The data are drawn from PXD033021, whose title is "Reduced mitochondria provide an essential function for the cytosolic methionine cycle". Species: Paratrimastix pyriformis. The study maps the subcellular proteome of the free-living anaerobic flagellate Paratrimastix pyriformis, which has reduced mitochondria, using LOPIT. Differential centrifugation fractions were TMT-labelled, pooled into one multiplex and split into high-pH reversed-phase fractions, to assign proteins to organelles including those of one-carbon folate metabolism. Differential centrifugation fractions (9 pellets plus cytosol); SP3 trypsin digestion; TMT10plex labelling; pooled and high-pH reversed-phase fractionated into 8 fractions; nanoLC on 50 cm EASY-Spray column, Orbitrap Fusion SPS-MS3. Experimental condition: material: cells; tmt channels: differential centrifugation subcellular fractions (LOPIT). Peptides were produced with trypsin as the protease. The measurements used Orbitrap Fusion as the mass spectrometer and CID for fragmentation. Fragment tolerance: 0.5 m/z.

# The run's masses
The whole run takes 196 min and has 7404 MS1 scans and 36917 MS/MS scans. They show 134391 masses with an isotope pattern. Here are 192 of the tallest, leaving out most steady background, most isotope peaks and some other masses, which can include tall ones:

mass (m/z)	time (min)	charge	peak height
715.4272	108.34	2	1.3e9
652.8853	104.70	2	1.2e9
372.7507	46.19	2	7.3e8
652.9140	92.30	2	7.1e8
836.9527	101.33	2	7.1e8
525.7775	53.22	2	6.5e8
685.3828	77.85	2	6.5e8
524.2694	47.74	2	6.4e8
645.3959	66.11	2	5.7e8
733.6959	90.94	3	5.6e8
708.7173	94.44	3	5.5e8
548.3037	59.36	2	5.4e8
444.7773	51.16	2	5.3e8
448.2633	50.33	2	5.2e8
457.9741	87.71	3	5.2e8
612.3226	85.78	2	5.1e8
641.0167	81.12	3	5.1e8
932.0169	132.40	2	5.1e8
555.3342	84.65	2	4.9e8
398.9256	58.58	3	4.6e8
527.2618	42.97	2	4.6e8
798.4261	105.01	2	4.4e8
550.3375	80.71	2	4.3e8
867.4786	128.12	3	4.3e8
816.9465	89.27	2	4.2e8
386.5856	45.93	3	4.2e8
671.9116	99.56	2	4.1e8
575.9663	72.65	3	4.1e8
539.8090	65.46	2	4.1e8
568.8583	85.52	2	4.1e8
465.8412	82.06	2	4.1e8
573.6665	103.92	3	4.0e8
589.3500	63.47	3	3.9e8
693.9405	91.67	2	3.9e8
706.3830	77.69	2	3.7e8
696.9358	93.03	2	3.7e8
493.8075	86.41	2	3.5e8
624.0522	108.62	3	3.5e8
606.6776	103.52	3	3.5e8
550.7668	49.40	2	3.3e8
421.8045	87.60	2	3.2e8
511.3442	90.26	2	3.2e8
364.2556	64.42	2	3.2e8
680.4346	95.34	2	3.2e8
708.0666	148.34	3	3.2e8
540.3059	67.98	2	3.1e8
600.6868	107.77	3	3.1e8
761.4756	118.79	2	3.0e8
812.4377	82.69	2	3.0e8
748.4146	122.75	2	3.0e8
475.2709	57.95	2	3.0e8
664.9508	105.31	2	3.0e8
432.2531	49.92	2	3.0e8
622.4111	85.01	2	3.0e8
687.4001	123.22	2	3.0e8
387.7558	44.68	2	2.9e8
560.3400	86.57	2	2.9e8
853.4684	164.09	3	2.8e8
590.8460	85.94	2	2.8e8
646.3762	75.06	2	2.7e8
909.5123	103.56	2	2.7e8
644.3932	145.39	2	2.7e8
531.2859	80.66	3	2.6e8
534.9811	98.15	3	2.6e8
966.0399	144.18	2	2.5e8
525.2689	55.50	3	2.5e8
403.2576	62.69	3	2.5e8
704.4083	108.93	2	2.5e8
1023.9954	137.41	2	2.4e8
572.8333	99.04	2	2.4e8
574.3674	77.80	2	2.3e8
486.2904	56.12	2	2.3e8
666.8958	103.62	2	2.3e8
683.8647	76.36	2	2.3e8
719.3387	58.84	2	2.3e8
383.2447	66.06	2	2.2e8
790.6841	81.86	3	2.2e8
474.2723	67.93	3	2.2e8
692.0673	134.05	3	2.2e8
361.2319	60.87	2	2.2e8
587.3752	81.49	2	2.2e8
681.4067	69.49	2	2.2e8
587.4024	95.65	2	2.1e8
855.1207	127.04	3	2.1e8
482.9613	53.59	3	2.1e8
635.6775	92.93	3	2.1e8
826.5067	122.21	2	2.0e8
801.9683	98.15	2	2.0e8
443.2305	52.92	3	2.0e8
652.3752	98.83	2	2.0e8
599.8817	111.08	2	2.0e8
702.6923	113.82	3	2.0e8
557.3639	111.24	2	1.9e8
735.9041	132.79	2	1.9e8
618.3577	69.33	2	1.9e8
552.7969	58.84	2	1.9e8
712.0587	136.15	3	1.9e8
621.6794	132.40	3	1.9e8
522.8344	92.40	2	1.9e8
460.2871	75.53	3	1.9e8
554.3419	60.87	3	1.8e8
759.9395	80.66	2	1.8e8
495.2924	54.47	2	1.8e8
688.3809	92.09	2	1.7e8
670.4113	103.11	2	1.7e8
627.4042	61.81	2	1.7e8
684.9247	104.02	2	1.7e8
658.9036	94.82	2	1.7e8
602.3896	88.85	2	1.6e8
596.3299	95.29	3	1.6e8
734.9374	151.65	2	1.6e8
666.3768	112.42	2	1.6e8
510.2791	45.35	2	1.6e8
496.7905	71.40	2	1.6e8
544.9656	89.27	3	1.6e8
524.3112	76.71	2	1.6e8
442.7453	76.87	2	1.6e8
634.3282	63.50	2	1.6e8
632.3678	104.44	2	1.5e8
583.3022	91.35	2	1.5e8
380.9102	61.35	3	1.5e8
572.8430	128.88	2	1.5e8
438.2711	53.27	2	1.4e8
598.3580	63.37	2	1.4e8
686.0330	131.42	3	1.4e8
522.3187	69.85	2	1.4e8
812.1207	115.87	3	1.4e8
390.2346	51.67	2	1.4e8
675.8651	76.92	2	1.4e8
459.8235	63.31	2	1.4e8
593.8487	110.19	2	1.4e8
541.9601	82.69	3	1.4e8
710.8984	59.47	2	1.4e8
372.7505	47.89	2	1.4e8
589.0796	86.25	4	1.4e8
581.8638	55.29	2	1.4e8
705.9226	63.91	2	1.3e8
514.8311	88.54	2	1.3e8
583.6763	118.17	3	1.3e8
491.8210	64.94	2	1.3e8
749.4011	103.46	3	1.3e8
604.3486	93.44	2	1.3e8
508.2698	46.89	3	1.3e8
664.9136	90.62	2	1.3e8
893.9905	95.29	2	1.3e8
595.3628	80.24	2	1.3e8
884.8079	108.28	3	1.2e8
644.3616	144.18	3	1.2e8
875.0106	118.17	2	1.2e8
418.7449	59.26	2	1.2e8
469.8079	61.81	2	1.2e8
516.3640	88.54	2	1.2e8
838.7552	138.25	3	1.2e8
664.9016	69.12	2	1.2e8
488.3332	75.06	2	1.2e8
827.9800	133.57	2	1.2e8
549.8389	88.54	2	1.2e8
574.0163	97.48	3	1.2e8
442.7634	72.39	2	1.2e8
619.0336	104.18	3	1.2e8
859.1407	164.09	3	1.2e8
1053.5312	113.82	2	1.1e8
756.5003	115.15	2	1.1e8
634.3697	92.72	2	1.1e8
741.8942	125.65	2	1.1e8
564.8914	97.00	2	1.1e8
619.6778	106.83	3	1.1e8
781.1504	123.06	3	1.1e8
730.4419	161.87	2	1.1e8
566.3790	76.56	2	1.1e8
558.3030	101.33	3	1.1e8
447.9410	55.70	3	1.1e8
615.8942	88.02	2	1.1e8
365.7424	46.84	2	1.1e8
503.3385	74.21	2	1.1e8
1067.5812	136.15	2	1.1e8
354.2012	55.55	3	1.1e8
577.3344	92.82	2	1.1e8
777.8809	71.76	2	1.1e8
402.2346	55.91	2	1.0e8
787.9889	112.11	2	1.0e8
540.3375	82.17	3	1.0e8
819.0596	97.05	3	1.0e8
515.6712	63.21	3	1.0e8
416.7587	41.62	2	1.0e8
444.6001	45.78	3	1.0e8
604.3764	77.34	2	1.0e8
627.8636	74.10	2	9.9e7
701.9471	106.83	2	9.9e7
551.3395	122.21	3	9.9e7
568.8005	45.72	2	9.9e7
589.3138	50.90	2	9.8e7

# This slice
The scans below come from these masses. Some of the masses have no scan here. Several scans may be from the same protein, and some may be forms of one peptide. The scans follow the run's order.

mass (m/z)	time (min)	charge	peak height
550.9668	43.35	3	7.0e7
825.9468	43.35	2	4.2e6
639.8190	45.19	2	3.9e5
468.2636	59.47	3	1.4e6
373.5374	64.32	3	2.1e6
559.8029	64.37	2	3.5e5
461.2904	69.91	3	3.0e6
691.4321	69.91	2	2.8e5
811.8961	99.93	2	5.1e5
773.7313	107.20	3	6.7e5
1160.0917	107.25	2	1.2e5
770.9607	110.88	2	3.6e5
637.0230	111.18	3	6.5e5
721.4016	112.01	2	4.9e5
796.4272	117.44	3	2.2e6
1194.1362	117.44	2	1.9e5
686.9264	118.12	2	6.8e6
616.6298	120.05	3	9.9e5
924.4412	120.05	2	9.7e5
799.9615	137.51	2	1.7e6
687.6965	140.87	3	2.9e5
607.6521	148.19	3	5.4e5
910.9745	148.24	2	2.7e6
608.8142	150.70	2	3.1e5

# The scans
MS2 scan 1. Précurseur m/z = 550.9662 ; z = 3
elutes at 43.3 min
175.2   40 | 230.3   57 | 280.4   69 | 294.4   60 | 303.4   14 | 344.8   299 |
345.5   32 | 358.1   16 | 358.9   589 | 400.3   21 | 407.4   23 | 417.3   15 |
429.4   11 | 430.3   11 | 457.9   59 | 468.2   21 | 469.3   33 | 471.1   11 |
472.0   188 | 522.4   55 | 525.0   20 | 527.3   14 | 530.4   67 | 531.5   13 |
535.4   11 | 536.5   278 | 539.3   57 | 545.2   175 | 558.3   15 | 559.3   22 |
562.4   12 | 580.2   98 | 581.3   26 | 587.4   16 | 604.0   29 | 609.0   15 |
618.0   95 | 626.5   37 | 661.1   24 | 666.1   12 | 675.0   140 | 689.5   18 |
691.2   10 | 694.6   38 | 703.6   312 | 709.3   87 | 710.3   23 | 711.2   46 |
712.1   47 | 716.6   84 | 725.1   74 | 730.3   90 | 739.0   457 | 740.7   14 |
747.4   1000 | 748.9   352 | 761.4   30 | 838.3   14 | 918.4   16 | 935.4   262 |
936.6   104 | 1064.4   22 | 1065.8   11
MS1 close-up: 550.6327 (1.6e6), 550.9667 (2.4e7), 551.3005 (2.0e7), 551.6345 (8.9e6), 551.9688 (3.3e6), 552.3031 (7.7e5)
Annotated peaks:
ion	m/z
y1	175.2
y5	580.2
y6	709.3
y8	935.4
y8 2+	468.2
y9	1064.4
b1 2+	294.4
b2	716.6
b2 2+	358.9
b3 2+	407.4
b4 2+	472.0
b5 2+	536.5
b6 2+	618.0
b7 2+	675.0
b8 2+	703.6
b9 2+	739.0
a1	559.3
b9-H2O 2+ or b9-NH3 2+	730.3
parent-H2O 3+	545.2
y5 iso1	581.3
y6 iso1	710.3
y8 iso1	936.6
Candidate sequences:
- [TMT6plex]-K[TMT6plex]EPEEYNGAR | 99%
Source protein: protein disulfide-isomerase (PAPYR_5846, A0ABQ8UI21)

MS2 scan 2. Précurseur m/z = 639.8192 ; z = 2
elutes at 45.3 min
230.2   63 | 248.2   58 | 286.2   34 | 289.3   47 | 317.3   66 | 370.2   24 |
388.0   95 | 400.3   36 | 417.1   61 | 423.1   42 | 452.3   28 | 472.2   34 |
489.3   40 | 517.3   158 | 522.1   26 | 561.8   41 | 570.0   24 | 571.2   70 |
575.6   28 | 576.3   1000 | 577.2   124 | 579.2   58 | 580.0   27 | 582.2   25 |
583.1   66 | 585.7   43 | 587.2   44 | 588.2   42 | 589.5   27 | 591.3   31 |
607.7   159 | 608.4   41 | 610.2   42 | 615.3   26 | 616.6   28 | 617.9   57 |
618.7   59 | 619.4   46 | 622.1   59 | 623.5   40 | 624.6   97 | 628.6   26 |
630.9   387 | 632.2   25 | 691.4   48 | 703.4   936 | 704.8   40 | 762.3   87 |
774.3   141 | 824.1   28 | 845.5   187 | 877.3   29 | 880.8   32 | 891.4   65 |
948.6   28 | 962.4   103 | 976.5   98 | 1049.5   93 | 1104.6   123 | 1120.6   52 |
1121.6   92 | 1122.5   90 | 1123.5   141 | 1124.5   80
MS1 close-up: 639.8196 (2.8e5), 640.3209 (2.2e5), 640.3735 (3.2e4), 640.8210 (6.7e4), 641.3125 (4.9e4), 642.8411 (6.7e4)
Annotated peaks:
ion	m/z
y5	576.3
y6	691.4
y7	762.3
y8	891.4
y9	962.4
b1	317.3
b3	517.3
b5	703.4
b6	774.3
b7	845.5
b8	976.5
b9	1104.6
y2-NH3	286.2
b2-H2O	370.2
a1	289.3
a3	489.3
parent-H2O 2+	630.9
y5 iso1	577.2
Candidate sequences:
- [TMT6plex]-SAEADAAMQR | 99%
Source protein: Inner dynein arm light chain (PAPYR_2987, A0ABQ8UNJ6)

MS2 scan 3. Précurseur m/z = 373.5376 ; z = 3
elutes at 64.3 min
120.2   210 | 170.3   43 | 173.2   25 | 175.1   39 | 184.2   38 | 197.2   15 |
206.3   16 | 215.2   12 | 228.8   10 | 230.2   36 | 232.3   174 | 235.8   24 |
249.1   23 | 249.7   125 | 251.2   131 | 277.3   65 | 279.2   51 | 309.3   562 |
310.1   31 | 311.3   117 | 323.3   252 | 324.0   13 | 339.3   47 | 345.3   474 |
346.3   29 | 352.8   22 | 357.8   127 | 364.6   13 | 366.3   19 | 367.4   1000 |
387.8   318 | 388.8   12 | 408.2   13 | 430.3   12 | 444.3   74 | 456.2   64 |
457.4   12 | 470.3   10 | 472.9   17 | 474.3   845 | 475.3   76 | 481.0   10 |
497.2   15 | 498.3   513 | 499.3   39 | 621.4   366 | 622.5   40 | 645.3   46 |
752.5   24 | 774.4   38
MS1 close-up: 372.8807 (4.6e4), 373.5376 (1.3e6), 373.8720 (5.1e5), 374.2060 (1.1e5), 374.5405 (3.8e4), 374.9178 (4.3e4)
Annotated peaks:
ion	m/z
y1	175.1
y2	232.3
y3	345.3
y3 2+	173.2
y4	474.3
y5	621.4
y5 2+	311.3
y6	752.5
b1 2+	184.2
b2	498.3
b2 2+	249.7
b3	645.3
b3 2+	323.3
b4	774.4
b4 2+	387.8
b5 2+	444.3
y4-H2O	456.2
a1	339.3
imm F	120.2
y4-H2O iso1	457.4
y4 iso1	475.3
b2 iso1	499.3
y5 iso1	622.5
Candidate sequences:
- [TMT6plex]-HMFELGR | 99%
Source protein: UPF0652 protein (PAPYR_5856, A0ABQ8UL75)

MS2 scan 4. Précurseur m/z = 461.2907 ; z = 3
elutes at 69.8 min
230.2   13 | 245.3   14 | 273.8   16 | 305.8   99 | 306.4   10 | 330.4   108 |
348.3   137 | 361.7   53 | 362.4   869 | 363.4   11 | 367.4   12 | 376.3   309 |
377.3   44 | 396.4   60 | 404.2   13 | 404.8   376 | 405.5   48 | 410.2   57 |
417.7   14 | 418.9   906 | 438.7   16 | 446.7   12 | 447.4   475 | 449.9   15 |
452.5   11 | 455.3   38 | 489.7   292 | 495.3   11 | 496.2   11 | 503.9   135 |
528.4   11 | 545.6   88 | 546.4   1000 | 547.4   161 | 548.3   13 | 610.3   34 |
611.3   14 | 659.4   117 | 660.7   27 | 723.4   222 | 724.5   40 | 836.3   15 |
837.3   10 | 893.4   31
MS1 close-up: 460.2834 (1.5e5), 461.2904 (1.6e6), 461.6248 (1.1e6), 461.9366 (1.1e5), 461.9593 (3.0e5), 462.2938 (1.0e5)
Annotated peaks:
ion	m/z
y1	376.3
y3	546.4
y4	659.4
y4 2+	330.4
b3	610.3
b3 2+	305.8
b4	723.4
b4 2+	362.4
b5 2+	418.9
b6	893.4
b6 2+	447.4
b7 2+	503.9
parent-H2O 3+	455.3
y1 iso1	377.3
y3 iso1	547.4
b3 iso1	611.3
b4 iso1	724.5
Candidate sequences:
- [TMT6plex]-HENLIGIK[TMT6plex] | 99%
Source protein: Mitogen-activated protein kinase (PAPYR_4431, A0ABQ8UNS7)

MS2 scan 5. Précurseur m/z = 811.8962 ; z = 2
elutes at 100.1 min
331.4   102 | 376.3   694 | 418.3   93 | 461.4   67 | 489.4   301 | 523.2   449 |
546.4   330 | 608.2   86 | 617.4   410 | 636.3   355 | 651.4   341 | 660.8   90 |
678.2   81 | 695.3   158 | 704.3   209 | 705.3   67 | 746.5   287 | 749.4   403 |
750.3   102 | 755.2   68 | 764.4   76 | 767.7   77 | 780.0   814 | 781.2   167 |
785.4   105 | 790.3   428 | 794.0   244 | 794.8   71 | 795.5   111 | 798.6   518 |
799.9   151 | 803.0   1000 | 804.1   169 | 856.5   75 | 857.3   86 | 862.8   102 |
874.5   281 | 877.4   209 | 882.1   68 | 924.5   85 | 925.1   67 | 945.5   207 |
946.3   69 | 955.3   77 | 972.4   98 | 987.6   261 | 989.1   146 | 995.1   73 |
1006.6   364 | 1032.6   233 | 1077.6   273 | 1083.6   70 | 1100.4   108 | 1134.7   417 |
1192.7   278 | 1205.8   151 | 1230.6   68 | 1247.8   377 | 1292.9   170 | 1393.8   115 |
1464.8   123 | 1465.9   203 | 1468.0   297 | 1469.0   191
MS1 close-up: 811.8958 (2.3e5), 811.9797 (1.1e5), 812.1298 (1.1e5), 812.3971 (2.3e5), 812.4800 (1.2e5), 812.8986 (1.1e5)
Annotated peaks:
ion	m/z
y1	376.3
y2	523.2
y3	651.4
y4	798.6
y5	945.5
y6	1032.6
y7	1192.7
y8 2+	660.8
y9 2+	704.3
b6	678.2
b8	972.4
b9	1100.4
b9-NH3	1083.6
b10-NH3	1230.6
parent-H2O 2+	803.0
Candidate sequences:
- TNSQC[Carbamidomethyl]SFFQFK[TMT6plex] | 99%
Source protein: AP complex subunit sigma (PAPYR_1261, A0ABQ8USI5)

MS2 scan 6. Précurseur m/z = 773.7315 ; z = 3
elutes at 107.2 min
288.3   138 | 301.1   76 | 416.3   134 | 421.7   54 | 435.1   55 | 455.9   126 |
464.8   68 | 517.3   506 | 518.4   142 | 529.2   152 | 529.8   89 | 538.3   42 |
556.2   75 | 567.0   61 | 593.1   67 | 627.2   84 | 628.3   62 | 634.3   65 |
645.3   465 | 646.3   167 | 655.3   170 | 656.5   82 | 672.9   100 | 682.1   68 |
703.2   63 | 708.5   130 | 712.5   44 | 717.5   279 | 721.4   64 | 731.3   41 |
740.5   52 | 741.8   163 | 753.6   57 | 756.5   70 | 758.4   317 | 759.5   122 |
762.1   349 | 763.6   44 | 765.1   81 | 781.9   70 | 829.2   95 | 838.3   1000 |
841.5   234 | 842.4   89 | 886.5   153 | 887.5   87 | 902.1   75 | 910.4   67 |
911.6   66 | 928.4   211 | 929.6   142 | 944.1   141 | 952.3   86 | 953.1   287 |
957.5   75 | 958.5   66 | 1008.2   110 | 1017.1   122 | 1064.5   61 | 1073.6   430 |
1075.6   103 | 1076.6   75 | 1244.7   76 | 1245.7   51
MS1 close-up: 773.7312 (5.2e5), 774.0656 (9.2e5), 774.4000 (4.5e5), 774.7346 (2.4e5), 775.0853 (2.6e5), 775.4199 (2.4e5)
Annotated peaks:
ion	m/z
y2	288.3
y3	416.3
y4	517.3
y5	645.3
y6	758.4
y7	886.5
y8	957.5
y11	1244.7
b1	301.1
b4	556.2
b5	655.3
b7	841.5
b8	928.4
b9	1075.6
b10 2+	567.0
b12 2+	682.1
b13 2+	717.5
b15 2+	838.3
b16 2+	902.1
y6-H2O	740.5
b12-H2O 2+	672.9
b13-H2O 2+	708.5
b15-H2O 2+	829.2
b17 2+ or y18-H2O 2+	952.3
y4 iso1	518.4
y5 iso1	646.3
b5 iso1	656.5
y6 iso1	759.5
b7 iso1	842.4
y7 iso1	887.5
b8 iso1	929.6
b9 iso1	1076.6
y11 iso1	1245.7
Candidate sequences:
- [TMT6plex]-APSAVDASFGDDAQIQTQLR | 99%
Source protein: Inner dynein arm light chain (PAPYR_2987, A0ABQ8UNJ6)

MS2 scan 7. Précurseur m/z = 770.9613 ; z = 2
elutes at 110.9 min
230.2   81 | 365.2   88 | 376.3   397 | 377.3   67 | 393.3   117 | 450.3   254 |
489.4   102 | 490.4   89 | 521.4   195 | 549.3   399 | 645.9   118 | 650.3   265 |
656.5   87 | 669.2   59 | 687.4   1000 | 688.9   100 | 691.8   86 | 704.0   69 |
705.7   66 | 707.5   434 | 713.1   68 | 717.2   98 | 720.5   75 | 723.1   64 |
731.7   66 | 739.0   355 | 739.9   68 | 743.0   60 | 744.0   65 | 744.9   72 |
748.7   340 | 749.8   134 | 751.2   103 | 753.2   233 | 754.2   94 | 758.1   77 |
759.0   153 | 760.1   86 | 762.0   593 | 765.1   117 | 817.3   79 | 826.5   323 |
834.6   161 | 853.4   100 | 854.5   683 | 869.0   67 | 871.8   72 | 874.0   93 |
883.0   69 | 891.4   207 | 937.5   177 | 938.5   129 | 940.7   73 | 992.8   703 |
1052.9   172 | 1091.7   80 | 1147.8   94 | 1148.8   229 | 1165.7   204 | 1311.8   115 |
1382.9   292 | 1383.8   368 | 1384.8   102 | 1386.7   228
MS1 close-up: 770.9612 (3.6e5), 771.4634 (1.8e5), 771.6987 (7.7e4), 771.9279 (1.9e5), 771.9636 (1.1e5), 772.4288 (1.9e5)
Annotated peaks:
ion	m/z
y1	376.3
y2	489.4
y4	687.4
y5	834.6
y6	891.4
y7	992.8
y8	1091.7
y9	1148.8
b1	393.3
b2	450.3
b3	549.3
b4	650.3
b5	707.5
b6	854.5
b9	1165.7
b9-H2O	1147.8
a1	365.2
a3	521.4
parent-H2O 2+	762.0
y1 iso1	377.3
Candidate sequences:
- [TMT6plex]-YGVTGFPTIK[TMT6plex] | 99%
Source protein: protein disulfide-isomerase (PAPYR_5846, A0ABQ8UI21)

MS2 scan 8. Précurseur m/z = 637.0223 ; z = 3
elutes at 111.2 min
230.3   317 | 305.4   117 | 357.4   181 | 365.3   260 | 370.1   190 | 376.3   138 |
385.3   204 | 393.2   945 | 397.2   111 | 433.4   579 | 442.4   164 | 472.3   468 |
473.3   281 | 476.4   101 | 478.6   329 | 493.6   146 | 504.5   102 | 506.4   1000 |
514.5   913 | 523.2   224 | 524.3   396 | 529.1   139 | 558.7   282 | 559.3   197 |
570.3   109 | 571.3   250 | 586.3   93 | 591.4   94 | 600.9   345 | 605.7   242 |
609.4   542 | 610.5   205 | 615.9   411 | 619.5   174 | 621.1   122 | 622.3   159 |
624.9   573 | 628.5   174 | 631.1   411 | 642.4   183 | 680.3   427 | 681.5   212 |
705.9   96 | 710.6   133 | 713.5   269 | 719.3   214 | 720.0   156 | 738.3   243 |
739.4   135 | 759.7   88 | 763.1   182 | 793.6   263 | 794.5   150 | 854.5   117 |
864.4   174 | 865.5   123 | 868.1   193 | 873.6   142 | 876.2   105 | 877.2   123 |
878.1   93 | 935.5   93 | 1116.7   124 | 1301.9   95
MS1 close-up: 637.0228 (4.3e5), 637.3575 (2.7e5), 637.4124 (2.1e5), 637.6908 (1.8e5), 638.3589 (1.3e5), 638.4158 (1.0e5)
Annotated peaks:
ion	m/z
y3	385.3
y4	472.3
y5	609.4
y5 2+	305.4
y6	680.3
y7	793.6
y7 2+	397.2
y8	864.4
y9	935.5
b3	571.3
b4	642.4
b5	713.5
b8 2+	523.2
b9	1116.7
b9 2+	559.3
b12 2+	719.3
b13 2+	763.1
b15 2+	868.1
b8-H2O 2+	514.5
parent-H2O 3+	631.1
y5 iso1	610.5
y6 iso1	681.5
y7 iso1	794.5
y8 iso1	865.5
Candidate sequences:
- [TMT6plex]-DLLAAC[Carbamidomethyl]TAALAHSPLR | 99%
Source protein: Uncharacterized protein (PAPYR_8693, A0ABQ8UH72)

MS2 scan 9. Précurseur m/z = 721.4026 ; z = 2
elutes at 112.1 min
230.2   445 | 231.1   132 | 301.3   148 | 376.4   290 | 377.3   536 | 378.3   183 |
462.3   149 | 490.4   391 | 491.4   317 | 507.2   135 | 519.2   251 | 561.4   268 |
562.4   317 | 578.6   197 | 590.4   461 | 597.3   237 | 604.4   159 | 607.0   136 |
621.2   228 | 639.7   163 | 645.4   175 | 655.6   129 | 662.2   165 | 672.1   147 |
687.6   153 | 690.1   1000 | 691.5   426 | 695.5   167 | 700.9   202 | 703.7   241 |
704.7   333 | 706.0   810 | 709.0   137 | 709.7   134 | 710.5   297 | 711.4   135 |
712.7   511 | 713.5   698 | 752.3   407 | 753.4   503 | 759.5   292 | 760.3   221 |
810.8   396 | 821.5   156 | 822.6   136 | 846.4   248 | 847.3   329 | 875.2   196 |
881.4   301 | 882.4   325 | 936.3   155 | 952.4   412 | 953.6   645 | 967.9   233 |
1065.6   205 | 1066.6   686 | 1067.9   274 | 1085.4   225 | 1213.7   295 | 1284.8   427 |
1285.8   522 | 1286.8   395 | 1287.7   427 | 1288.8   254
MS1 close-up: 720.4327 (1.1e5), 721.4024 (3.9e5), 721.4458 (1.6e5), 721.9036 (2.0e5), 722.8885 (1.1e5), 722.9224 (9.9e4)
Annotated peaks:
ion	m/z
y1	376.4
y2	507.2
y3	621.2
y4	752.3
y5	881.4
y6	952.4
y7	1065.6
b1	377.3
b2	490.4
b3	561.4
b5	821.5
b7	1066.6
y3-NH3	604.4
a2	462.3
parent-H2O 2+	712.7
b1 iso1	378.3
Candidate sequences:
- [TMT6plex]-FLAEMNMK[TMT6plex] | 99%
Source protein: Uncharacterized protein (PAPYR_5843, A0ABQ8ULS7)

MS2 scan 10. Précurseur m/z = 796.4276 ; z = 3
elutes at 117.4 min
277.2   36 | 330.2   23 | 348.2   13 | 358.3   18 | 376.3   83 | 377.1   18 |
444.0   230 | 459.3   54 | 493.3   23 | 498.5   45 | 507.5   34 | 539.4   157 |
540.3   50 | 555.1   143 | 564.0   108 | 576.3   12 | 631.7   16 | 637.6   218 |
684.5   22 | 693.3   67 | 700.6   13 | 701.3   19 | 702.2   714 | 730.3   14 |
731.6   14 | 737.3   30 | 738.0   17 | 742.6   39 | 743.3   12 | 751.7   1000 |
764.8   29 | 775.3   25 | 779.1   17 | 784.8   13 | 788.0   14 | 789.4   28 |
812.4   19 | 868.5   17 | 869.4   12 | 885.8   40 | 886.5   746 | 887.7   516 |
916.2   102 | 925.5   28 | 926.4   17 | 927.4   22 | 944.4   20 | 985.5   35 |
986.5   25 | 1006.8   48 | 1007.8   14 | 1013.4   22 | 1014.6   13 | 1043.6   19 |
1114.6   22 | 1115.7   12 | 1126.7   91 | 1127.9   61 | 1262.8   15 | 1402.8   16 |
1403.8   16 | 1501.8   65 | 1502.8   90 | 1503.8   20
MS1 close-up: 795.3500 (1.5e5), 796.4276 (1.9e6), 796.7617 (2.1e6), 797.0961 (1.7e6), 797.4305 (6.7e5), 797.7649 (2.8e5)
Annotated peaks:
ion	m/z
y1	376.3
y2	539.4
y4	789.4
y5	886.5
y5 2+	444.0
y6 2+	493.3
y7	1114.6
b2	459.3
b7	1013.4
b8	1126.7
b8 2+	564.0
b9 2+	637.6
b10	1402.8
b10 2+	702.2
b11	1501.8
b11 2+	751.7
b8-H2O 2+	555.1
b11-H2O 2+	742.6
a1	330.2
b14-H2O 2+ or y13 2+	916.2
y1 iso1	377.1
y2 iso1	540.3
y5 iso1	887.7
b7 iso1	1014.6
y7 iso1	1115.7
b10 iso1	1403.8
Candidate sequences:
- [TMT6plex]-QTPQQNSLFEVPSYYK[TMT6plex] | 99%
Source protein: Mitogen-activated protein kinase (PAPYR_4431, A0ABQ8UNS7)

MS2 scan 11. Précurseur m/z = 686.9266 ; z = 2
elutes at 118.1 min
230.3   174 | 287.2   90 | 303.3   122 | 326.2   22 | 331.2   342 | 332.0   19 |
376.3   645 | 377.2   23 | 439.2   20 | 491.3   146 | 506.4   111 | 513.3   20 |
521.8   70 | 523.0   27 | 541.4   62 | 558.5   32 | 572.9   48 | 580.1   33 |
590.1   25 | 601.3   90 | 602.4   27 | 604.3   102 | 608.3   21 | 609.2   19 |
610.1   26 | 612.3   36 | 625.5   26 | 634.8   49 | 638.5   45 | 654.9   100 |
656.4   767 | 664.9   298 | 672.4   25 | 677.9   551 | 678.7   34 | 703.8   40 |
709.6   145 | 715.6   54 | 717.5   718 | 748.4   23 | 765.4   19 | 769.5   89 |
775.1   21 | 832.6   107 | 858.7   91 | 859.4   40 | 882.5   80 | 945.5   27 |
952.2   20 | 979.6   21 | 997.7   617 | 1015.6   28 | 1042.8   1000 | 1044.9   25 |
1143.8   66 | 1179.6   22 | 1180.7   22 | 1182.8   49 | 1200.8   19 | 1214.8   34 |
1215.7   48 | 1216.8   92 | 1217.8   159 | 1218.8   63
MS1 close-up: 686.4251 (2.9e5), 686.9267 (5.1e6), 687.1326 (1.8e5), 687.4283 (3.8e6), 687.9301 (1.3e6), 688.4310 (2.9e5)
Annotated peaks:
ion	m/z
y1	376.3
y2	491.3
y3	604.3
y4	717.5
y5	832.6
y6	945.5
y7	1042.8
y7 2+	521.8
b1	331.2
b3	541.4
b4	656.4
b5	769.5
b6	882.5
b7	997.7
b4-H2O	638.5
b7-H2O	979.6
a1	303.3
a3	513.3
parent-H2O 2+	677.9
y1 iso1	377.2
Candidate sequences:
- [TMT6plex]-TPIDLLDK[TMT6plex] | 99%
Source protein: AP complex subunit sigma (PAPYR_1261, A0ABQ8USI5)

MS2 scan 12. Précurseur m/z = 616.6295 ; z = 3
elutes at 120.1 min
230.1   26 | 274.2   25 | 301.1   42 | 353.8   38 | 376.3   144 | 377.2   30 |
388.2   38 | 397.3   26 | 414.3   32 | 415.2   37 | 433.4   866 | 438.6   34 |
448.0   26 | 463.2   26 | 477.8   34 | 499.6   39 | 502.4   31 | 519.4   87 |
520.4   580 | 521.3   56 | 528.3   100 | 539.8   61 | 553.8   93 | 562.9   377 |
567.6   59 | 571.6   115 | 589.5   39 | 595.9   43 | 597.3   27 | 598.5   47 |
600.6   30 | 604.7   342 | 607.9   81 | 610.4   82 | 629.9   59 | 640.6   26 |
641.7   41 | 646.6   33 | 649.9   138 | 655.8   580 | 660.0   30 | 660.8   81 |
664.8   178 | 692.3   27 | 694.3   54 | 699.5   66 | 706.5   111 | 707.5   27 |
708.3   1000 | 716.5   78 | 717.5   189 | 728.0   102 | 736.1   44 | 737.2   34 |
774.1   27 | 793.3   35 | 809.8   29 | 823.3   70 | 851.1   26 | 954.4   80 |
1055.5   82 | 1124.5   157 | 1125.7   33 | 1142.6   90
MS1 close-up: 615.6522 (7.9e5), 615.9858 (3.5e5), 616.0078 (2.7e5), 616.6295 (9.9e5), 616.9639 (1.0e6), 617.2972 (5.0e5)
Annotated peaks:
ion	m/z
y1	376.3
y2	433.4
y3	520.4
y4	706.5
y4 2+	353.8
y5 2+	397.3
y6 2+	448.0
b4	692.3
b5	823.3
b6	954.4
b6 2+	477.8
b7	1055.5
b7 2+	528.3
b8	1142.6
b8 2+	571.6
b9 2+	664.8
b10 2+	708.3
y3-H2O	502.4
b7-H2O 2+	519.4
b8-H2O	1124.5
b8-H2O 2+	562.9
b9-H2O 2+	655.8
b11-H2O 2+	728.0
y1 iso1	377.2
y3 iso1	521.3
y4 iso1	707.5
b8-H2O iso1	1125.7
Candidate sequences:
- [TMT6plex]-SMEDMMTSWSGK[TMT6plex] | 99%
Source protein: protein disulfide-isomerase (PAPYR_5846, A0ABQ8UI21)

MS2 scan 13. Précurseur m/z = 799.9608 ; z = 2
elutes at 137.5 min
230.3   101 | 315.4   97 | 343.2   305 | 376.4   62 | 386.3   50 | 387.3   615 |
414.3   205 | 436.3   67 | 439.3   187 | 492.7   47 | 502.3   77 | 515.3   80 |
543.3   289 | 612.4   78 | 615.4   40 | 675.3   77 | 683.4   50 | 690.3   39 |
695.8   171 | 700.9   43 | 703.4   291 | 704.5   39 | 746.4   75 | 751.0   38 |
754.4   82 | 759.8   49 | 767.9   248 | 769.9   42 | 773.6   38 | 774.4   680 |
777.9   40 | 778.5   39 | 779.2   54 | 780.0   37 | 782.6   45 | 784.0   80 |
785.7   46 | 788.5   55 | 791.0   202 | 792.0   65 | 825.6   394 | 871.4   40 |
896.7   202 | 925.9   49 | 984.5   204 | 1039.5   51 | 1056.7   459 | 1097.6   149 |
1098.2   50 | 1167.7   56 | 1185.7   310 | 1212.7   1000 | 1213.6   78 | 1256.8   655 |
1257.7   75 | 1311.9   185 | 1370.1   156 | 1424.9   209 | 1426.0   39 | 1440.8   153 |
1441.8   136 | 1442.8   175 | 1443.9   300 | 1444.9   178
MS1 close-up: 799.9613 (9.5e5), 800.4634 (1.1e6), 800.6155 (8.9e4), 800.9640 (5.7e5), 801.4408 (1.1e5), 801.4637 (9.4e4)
Annotated peaks:
ion	m/z
y3	387.3
y4	502.3
y5	615.4
y7	825.6
y8	896.7
y9	1056.7
y10	1185.7
y11	1256.8
b1	343.2
b2	414.3
b3	543.3
b4	703.4
b5	774.4
b6	871.4
b7	984.5
b8	1097.6
b9	1212.7
b10	1311.9
b11	1424.9
y9-NH3	1039.5
y10-H2O	1167.7
a1	315.4
a2	386.3
a3	515.3
a4	675.3
a5	746.4
parent-H2O 2+	791.0
b4 iso1	704.5
b9 iso1	1213.6
y11 iso1	1257.7
b11 iso1	1426.0
Candidate sequences:
- [TMT6plex]-LAEC[Carbamidomethyl]APLLDVLR | 99%
Source protein: DJ-1 family protein (PAPYR_3707, A0ABQ8UM94)

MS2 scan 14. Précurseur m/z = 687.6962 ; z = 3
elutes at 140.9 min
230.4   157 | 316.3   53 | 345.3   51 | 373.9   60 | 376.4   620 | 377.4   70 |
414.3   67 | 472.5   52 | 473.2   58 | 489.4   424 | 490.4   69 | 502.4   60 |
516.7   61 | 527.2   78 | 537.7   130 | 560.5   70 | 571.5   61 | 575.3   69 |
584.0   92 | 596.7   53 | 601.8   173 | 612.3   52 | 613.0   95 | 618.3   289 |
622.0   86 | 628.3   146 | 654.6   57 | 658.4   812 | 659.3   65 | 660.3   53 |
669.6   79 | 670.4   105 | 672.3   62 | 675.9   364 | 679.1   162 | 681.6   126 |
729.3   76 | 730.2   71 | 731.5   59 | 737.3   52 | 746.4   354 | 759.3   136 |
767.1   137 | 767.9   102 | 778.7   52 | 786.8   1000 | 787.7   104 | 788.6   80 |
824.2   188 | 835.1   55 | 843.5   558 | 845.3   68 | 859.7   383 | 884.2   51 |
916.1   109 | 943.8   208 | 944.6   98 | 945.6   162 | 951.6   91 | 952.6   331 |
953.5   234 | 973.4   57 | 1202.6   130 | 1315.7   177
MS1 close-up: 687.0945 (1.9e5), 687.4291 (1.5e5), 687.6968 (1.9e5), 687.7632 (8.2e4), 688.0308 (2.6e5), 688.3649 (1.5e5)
Annotated peaks:
ion	m/z
y1	376.4
y2	489.4
y3	618.3
y4 2+	373.9
y5	859.7
b1	345.3
b3	571.5
b4	628.3
b5	759.3
b6	945.6
b6 2+	473.2
b7 2+	537.7
b8	1202.6
b8 2+	601.8
b9	1315.7
b9 2+	658.4
b11 2+	786.8
b12 2+	843.5
a2	414.3
y1 iso1	377.4
y2 iso1	490.4
Candidate sequences:
- [TMT6plex]-DPEGMWEQIQELK[TMT6plex] | 99%
Source protein: Uncharacterized protein (PAPYR_8693, A0ABQ8UH72)

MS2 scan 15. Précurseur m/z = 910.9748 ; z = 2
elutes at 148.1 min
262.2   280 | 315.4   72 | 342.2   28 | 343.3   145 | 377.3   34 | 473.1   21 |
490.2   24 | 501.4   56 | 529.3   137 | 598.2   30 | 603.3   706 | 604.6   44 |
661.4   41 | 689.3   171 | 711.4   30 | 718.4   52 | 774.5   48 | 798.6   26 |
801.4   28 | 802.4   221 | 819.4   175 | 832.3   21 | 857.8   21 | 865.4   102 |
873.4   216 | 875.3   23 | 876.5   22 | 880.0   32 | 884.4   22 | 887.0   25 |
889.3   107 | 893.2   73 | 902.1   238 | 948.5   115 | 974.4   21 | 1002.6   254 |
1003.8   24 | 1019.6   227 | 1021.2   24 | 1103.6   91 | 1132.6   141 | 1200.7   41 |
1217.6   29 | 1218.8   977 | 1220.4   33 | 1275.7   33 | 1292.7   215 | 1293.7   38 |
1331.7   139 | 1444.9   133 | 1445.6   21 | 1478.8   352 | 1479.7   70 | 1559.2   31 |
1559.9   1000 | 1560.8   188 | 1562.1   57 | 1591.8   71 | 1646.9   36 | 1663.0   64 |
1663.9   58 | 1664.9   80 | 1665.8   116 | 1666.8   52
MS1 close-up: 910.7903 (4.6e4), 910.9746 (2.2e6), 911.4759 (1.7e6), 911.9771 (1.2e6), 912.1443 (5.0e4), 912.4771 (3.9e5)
Annotated peaks:
ion	m/z
y2	262.2
y3	377.3
y4	490.2
y5	603.3
y6	718.4
y7	819.4
y8	948.5
y9	1019.6
y10	1132.6
y11	1292.7
y12	1478.8
b1	343.3
b2	529.3
b3	689.3
b5	873.4
b6	1002.6
b7	1103.6
b8	1218.8
b9	1331.7
b10	1444.9
b11	1559.9
b12	1646.9
y7-H2O	801.4
b8-H2O	1200.7
a1	315.4
a2	501.4
a3	661.4
a4	774.5
b4 or y7-NH3	802.4
parent-H2O 2+	902.1
y11 iso1	1293.7
y12 iso1	1479.7
b11 iso1	1560.8
Candidate sequences:
- [TMT6plex]-LWC[Carbamidomethyl]LAETDLLDSR | 99%
Source protein: UPF0652 protein (PAPYR_5856, A0ABQ8UL75)

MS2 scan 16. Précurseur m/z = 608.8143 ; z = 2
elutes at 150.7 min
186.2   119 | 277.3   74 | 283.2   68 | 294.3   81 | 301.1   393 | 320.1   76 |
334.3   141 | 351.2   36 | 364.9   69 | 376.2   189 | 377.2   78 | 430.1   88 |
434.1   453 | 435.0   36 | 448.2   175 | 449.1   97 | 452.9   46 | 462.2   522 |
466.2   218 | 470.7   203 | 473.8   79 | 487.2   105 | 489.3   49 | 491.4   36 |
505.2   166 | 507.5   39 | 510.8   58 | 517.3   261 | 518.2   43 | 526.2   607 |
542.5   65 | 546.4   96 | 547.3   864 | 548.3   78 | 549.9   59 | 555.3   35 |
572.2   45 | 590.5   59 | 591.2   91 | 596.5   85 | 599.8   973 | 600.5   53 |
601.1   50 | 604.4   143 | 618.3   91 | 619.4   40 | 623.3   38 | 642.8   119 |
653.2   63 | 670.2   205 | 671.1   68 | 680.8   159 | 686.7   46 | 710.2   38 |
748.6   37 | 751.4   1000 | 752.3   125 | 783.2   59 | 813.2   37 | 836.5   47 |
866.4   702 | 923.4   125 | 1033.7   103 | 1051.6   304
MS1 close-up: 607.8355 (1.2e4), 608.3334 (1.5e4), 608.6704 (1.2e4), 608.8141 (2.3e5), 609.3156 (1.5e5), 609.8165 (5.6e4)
Annotated peaks:
ion	m/z
y2	294.3
y3	351.2
y4	466.2
y6	670.2
y7	783.2
b2	434.1
b3	547.3
b4	604.4
b5	751.4
b6	866.4
b7	923.4
b8	1051.6
y3-NH3	334.3
y4-H2O	448.2
y6-NH3	653.2
parent-H2O 2+	599.8
b2 iso1	435.0
b3 iso1	548.3
y6 iso1	671.1
b5 iso1	752.3
Candidate sequences:
- [TMT6plex]-GFIGFDGQF | 99%
Source protein: UPF0652 protein (PAPYR_5856, A0ABQ8UL75)

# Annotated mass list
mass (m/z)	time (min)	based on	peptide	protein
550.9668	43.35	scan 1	[TMT6plex]-K[TMT6plex]EPEEYNGAR	protein disulfide-isomerase (A0ABQ8UI21)
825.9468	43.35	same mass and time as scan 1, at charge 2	[TMT6plex]-K[TMT6plex]EPEEYNGAR	protein disulfide-isomerase (A0ABQ8UI21)
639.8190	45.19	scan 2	[TMT6plex]-SAEADAAMQR	Inner dynein arm light chain (A0ABQ8UNJ6)
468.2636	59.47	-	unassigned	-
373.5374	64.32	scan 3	[TMT6plex]-HMFELGR	UPF0652 protein (A0ABQ8UL75)
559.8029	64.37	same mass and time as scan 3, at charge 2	[TMT6plex]-HMFELGR	UPF0652 protein (A0ABQ8UL75)
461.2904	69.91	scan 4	[TMT6plex]-HENLIGIK[TMT6plex]	Mitogen-activated protein kinase (A0ABQ8UNS7)
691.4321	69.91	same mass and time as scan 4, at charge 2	[TMT6plex]-HENLIGIK[TMT6plex]	Mitogen-activated protein kinase (A0ABQ8UNS7)
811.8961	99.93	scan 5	TNSQC[Carbamidomethyl]SFFQFK[TMT6plex]	AP complex subunit sigma (A0ABQ8USI5)
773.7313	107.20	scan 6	[TMT6plex]-APSAVDASFGDDAQIQTQLR	Inner dynein arm light chain (A0ABQ8UNJ6)
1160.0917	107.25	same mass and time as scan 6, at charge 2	[TMT6plex]-APSAVDASFGDDAQIQTQLR	Inner dynein arm light chain (A0ABQ8UNJ6)
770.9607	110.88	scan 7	[TMT6plex]-YGVTGFPTIK[TMT6plex]	protein disulfide-isomerase (A0ABQ8UI21)
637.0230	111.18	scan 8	[TMT6plex]-DLLAAC[Carbamidomethyl]TAALAHSPLR	Uncharacterized protein (A0ABQ8UH72)
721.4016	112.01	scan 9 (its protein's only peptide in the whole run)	[TMT6plex]-FLAEMNMK[TMT6plex]	Uncharacterized protein (A0ABQ8ULS7) (rests on one peptide)
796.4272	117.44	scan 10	[TMT6plex]-QTPQQNSLFEVPSYYK[TMT6plex]	Mitogen-activated protein kinase (A0ABQ8UNS7)
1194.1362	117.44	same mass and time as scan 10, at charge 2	[TMT6plex]-QTPQQNSLFEVPSYYK[TMT6plex]	Mitogen-activated protein kinase (A0ABQ8UNS7)
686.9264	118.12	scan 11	[TMT6plex]-TPIDLLDK[TMT6plex]	AP complex subunit sigma (A0ABQ8USI5)
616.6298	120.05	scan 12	[TMT6plex]-SMEDMMTSWSGK[TMT6plex]	protein disulfide-isomerase (A0ABQ8UI21)
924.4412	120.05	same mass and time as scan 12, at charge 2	[TMT6plex]-SMEDMMTSWSGK[TMT6plex]	protein disulfide-isomerase (A0ABQ8UI21)
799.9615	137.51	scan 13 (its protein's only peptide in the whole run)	[TMT6plex]-LAEC[Carbamidomethyl]APLLDVLR	DJ-1 family protein (A0ABQ8UM94) (rests on one peptide)
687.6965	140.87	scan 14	[TMT6plex]-DPEGMWEQIQELK[TMT6plex]	Uncharacterized protein (A0ABQ8UH72)
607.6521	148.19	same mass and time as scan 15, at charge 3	[TMT6plex]-LWC[Carbamidomethyl]LAETDLLDSR	UPF0652 protein (A0ABQ8UL75)
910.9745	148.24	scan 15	[TMT6plex]-LWC[Carbamidomethyl]LAETDLLDSR	UPF0652 protein (A0ABQ8UL75)
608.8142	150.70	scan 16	[TMT6plex]-GFIGFDGQF	UPF0652 protein (A0ABQ8UL75)

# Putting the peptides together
- Scans 1, 7 and 12: 3 peptides of protein disulfide-isomerase (PAPYR_5846, A0ABQ8UI21). These scans cover residues 209-218, 225-234 and 295-306 of its 357 residues.
- Scans 2 and 6: 2 peptides of Inner dynein arm light chain (PAPYR_2987, A0ABQ8UNJ6). These scans cover residues 493-512 and 967-976 of its 1419 residues.
- Scans 3, 15 and 16: 3 peptides of UPF0652 protein (PAPYR_5856, A0ABQ8UL75). These scans cover residues 246-252, 441-453 and 610-618 of its 618 residues.
- Scans 4 and 10: 2 peptides of Mitogen-activated protein kinase (PAPYR_4431, A0ABQ8UNS7). These scans cover residues 4-19 and 74-81 of its 495 residues.
- Scans 5 and 11: 2 peptides of AP complex subunit sigma (PAPYR_1261, A0ABQ8USI5). These scans cover residues 43-53 and 133-140 of its 142 residues.
- Scans 8 and 14: 2 peptides of Uncharacterized protein (PAPYR_8693, A0ABQ8UH72). These scans cover residues 46-58 and 173-188 of its 926 residues.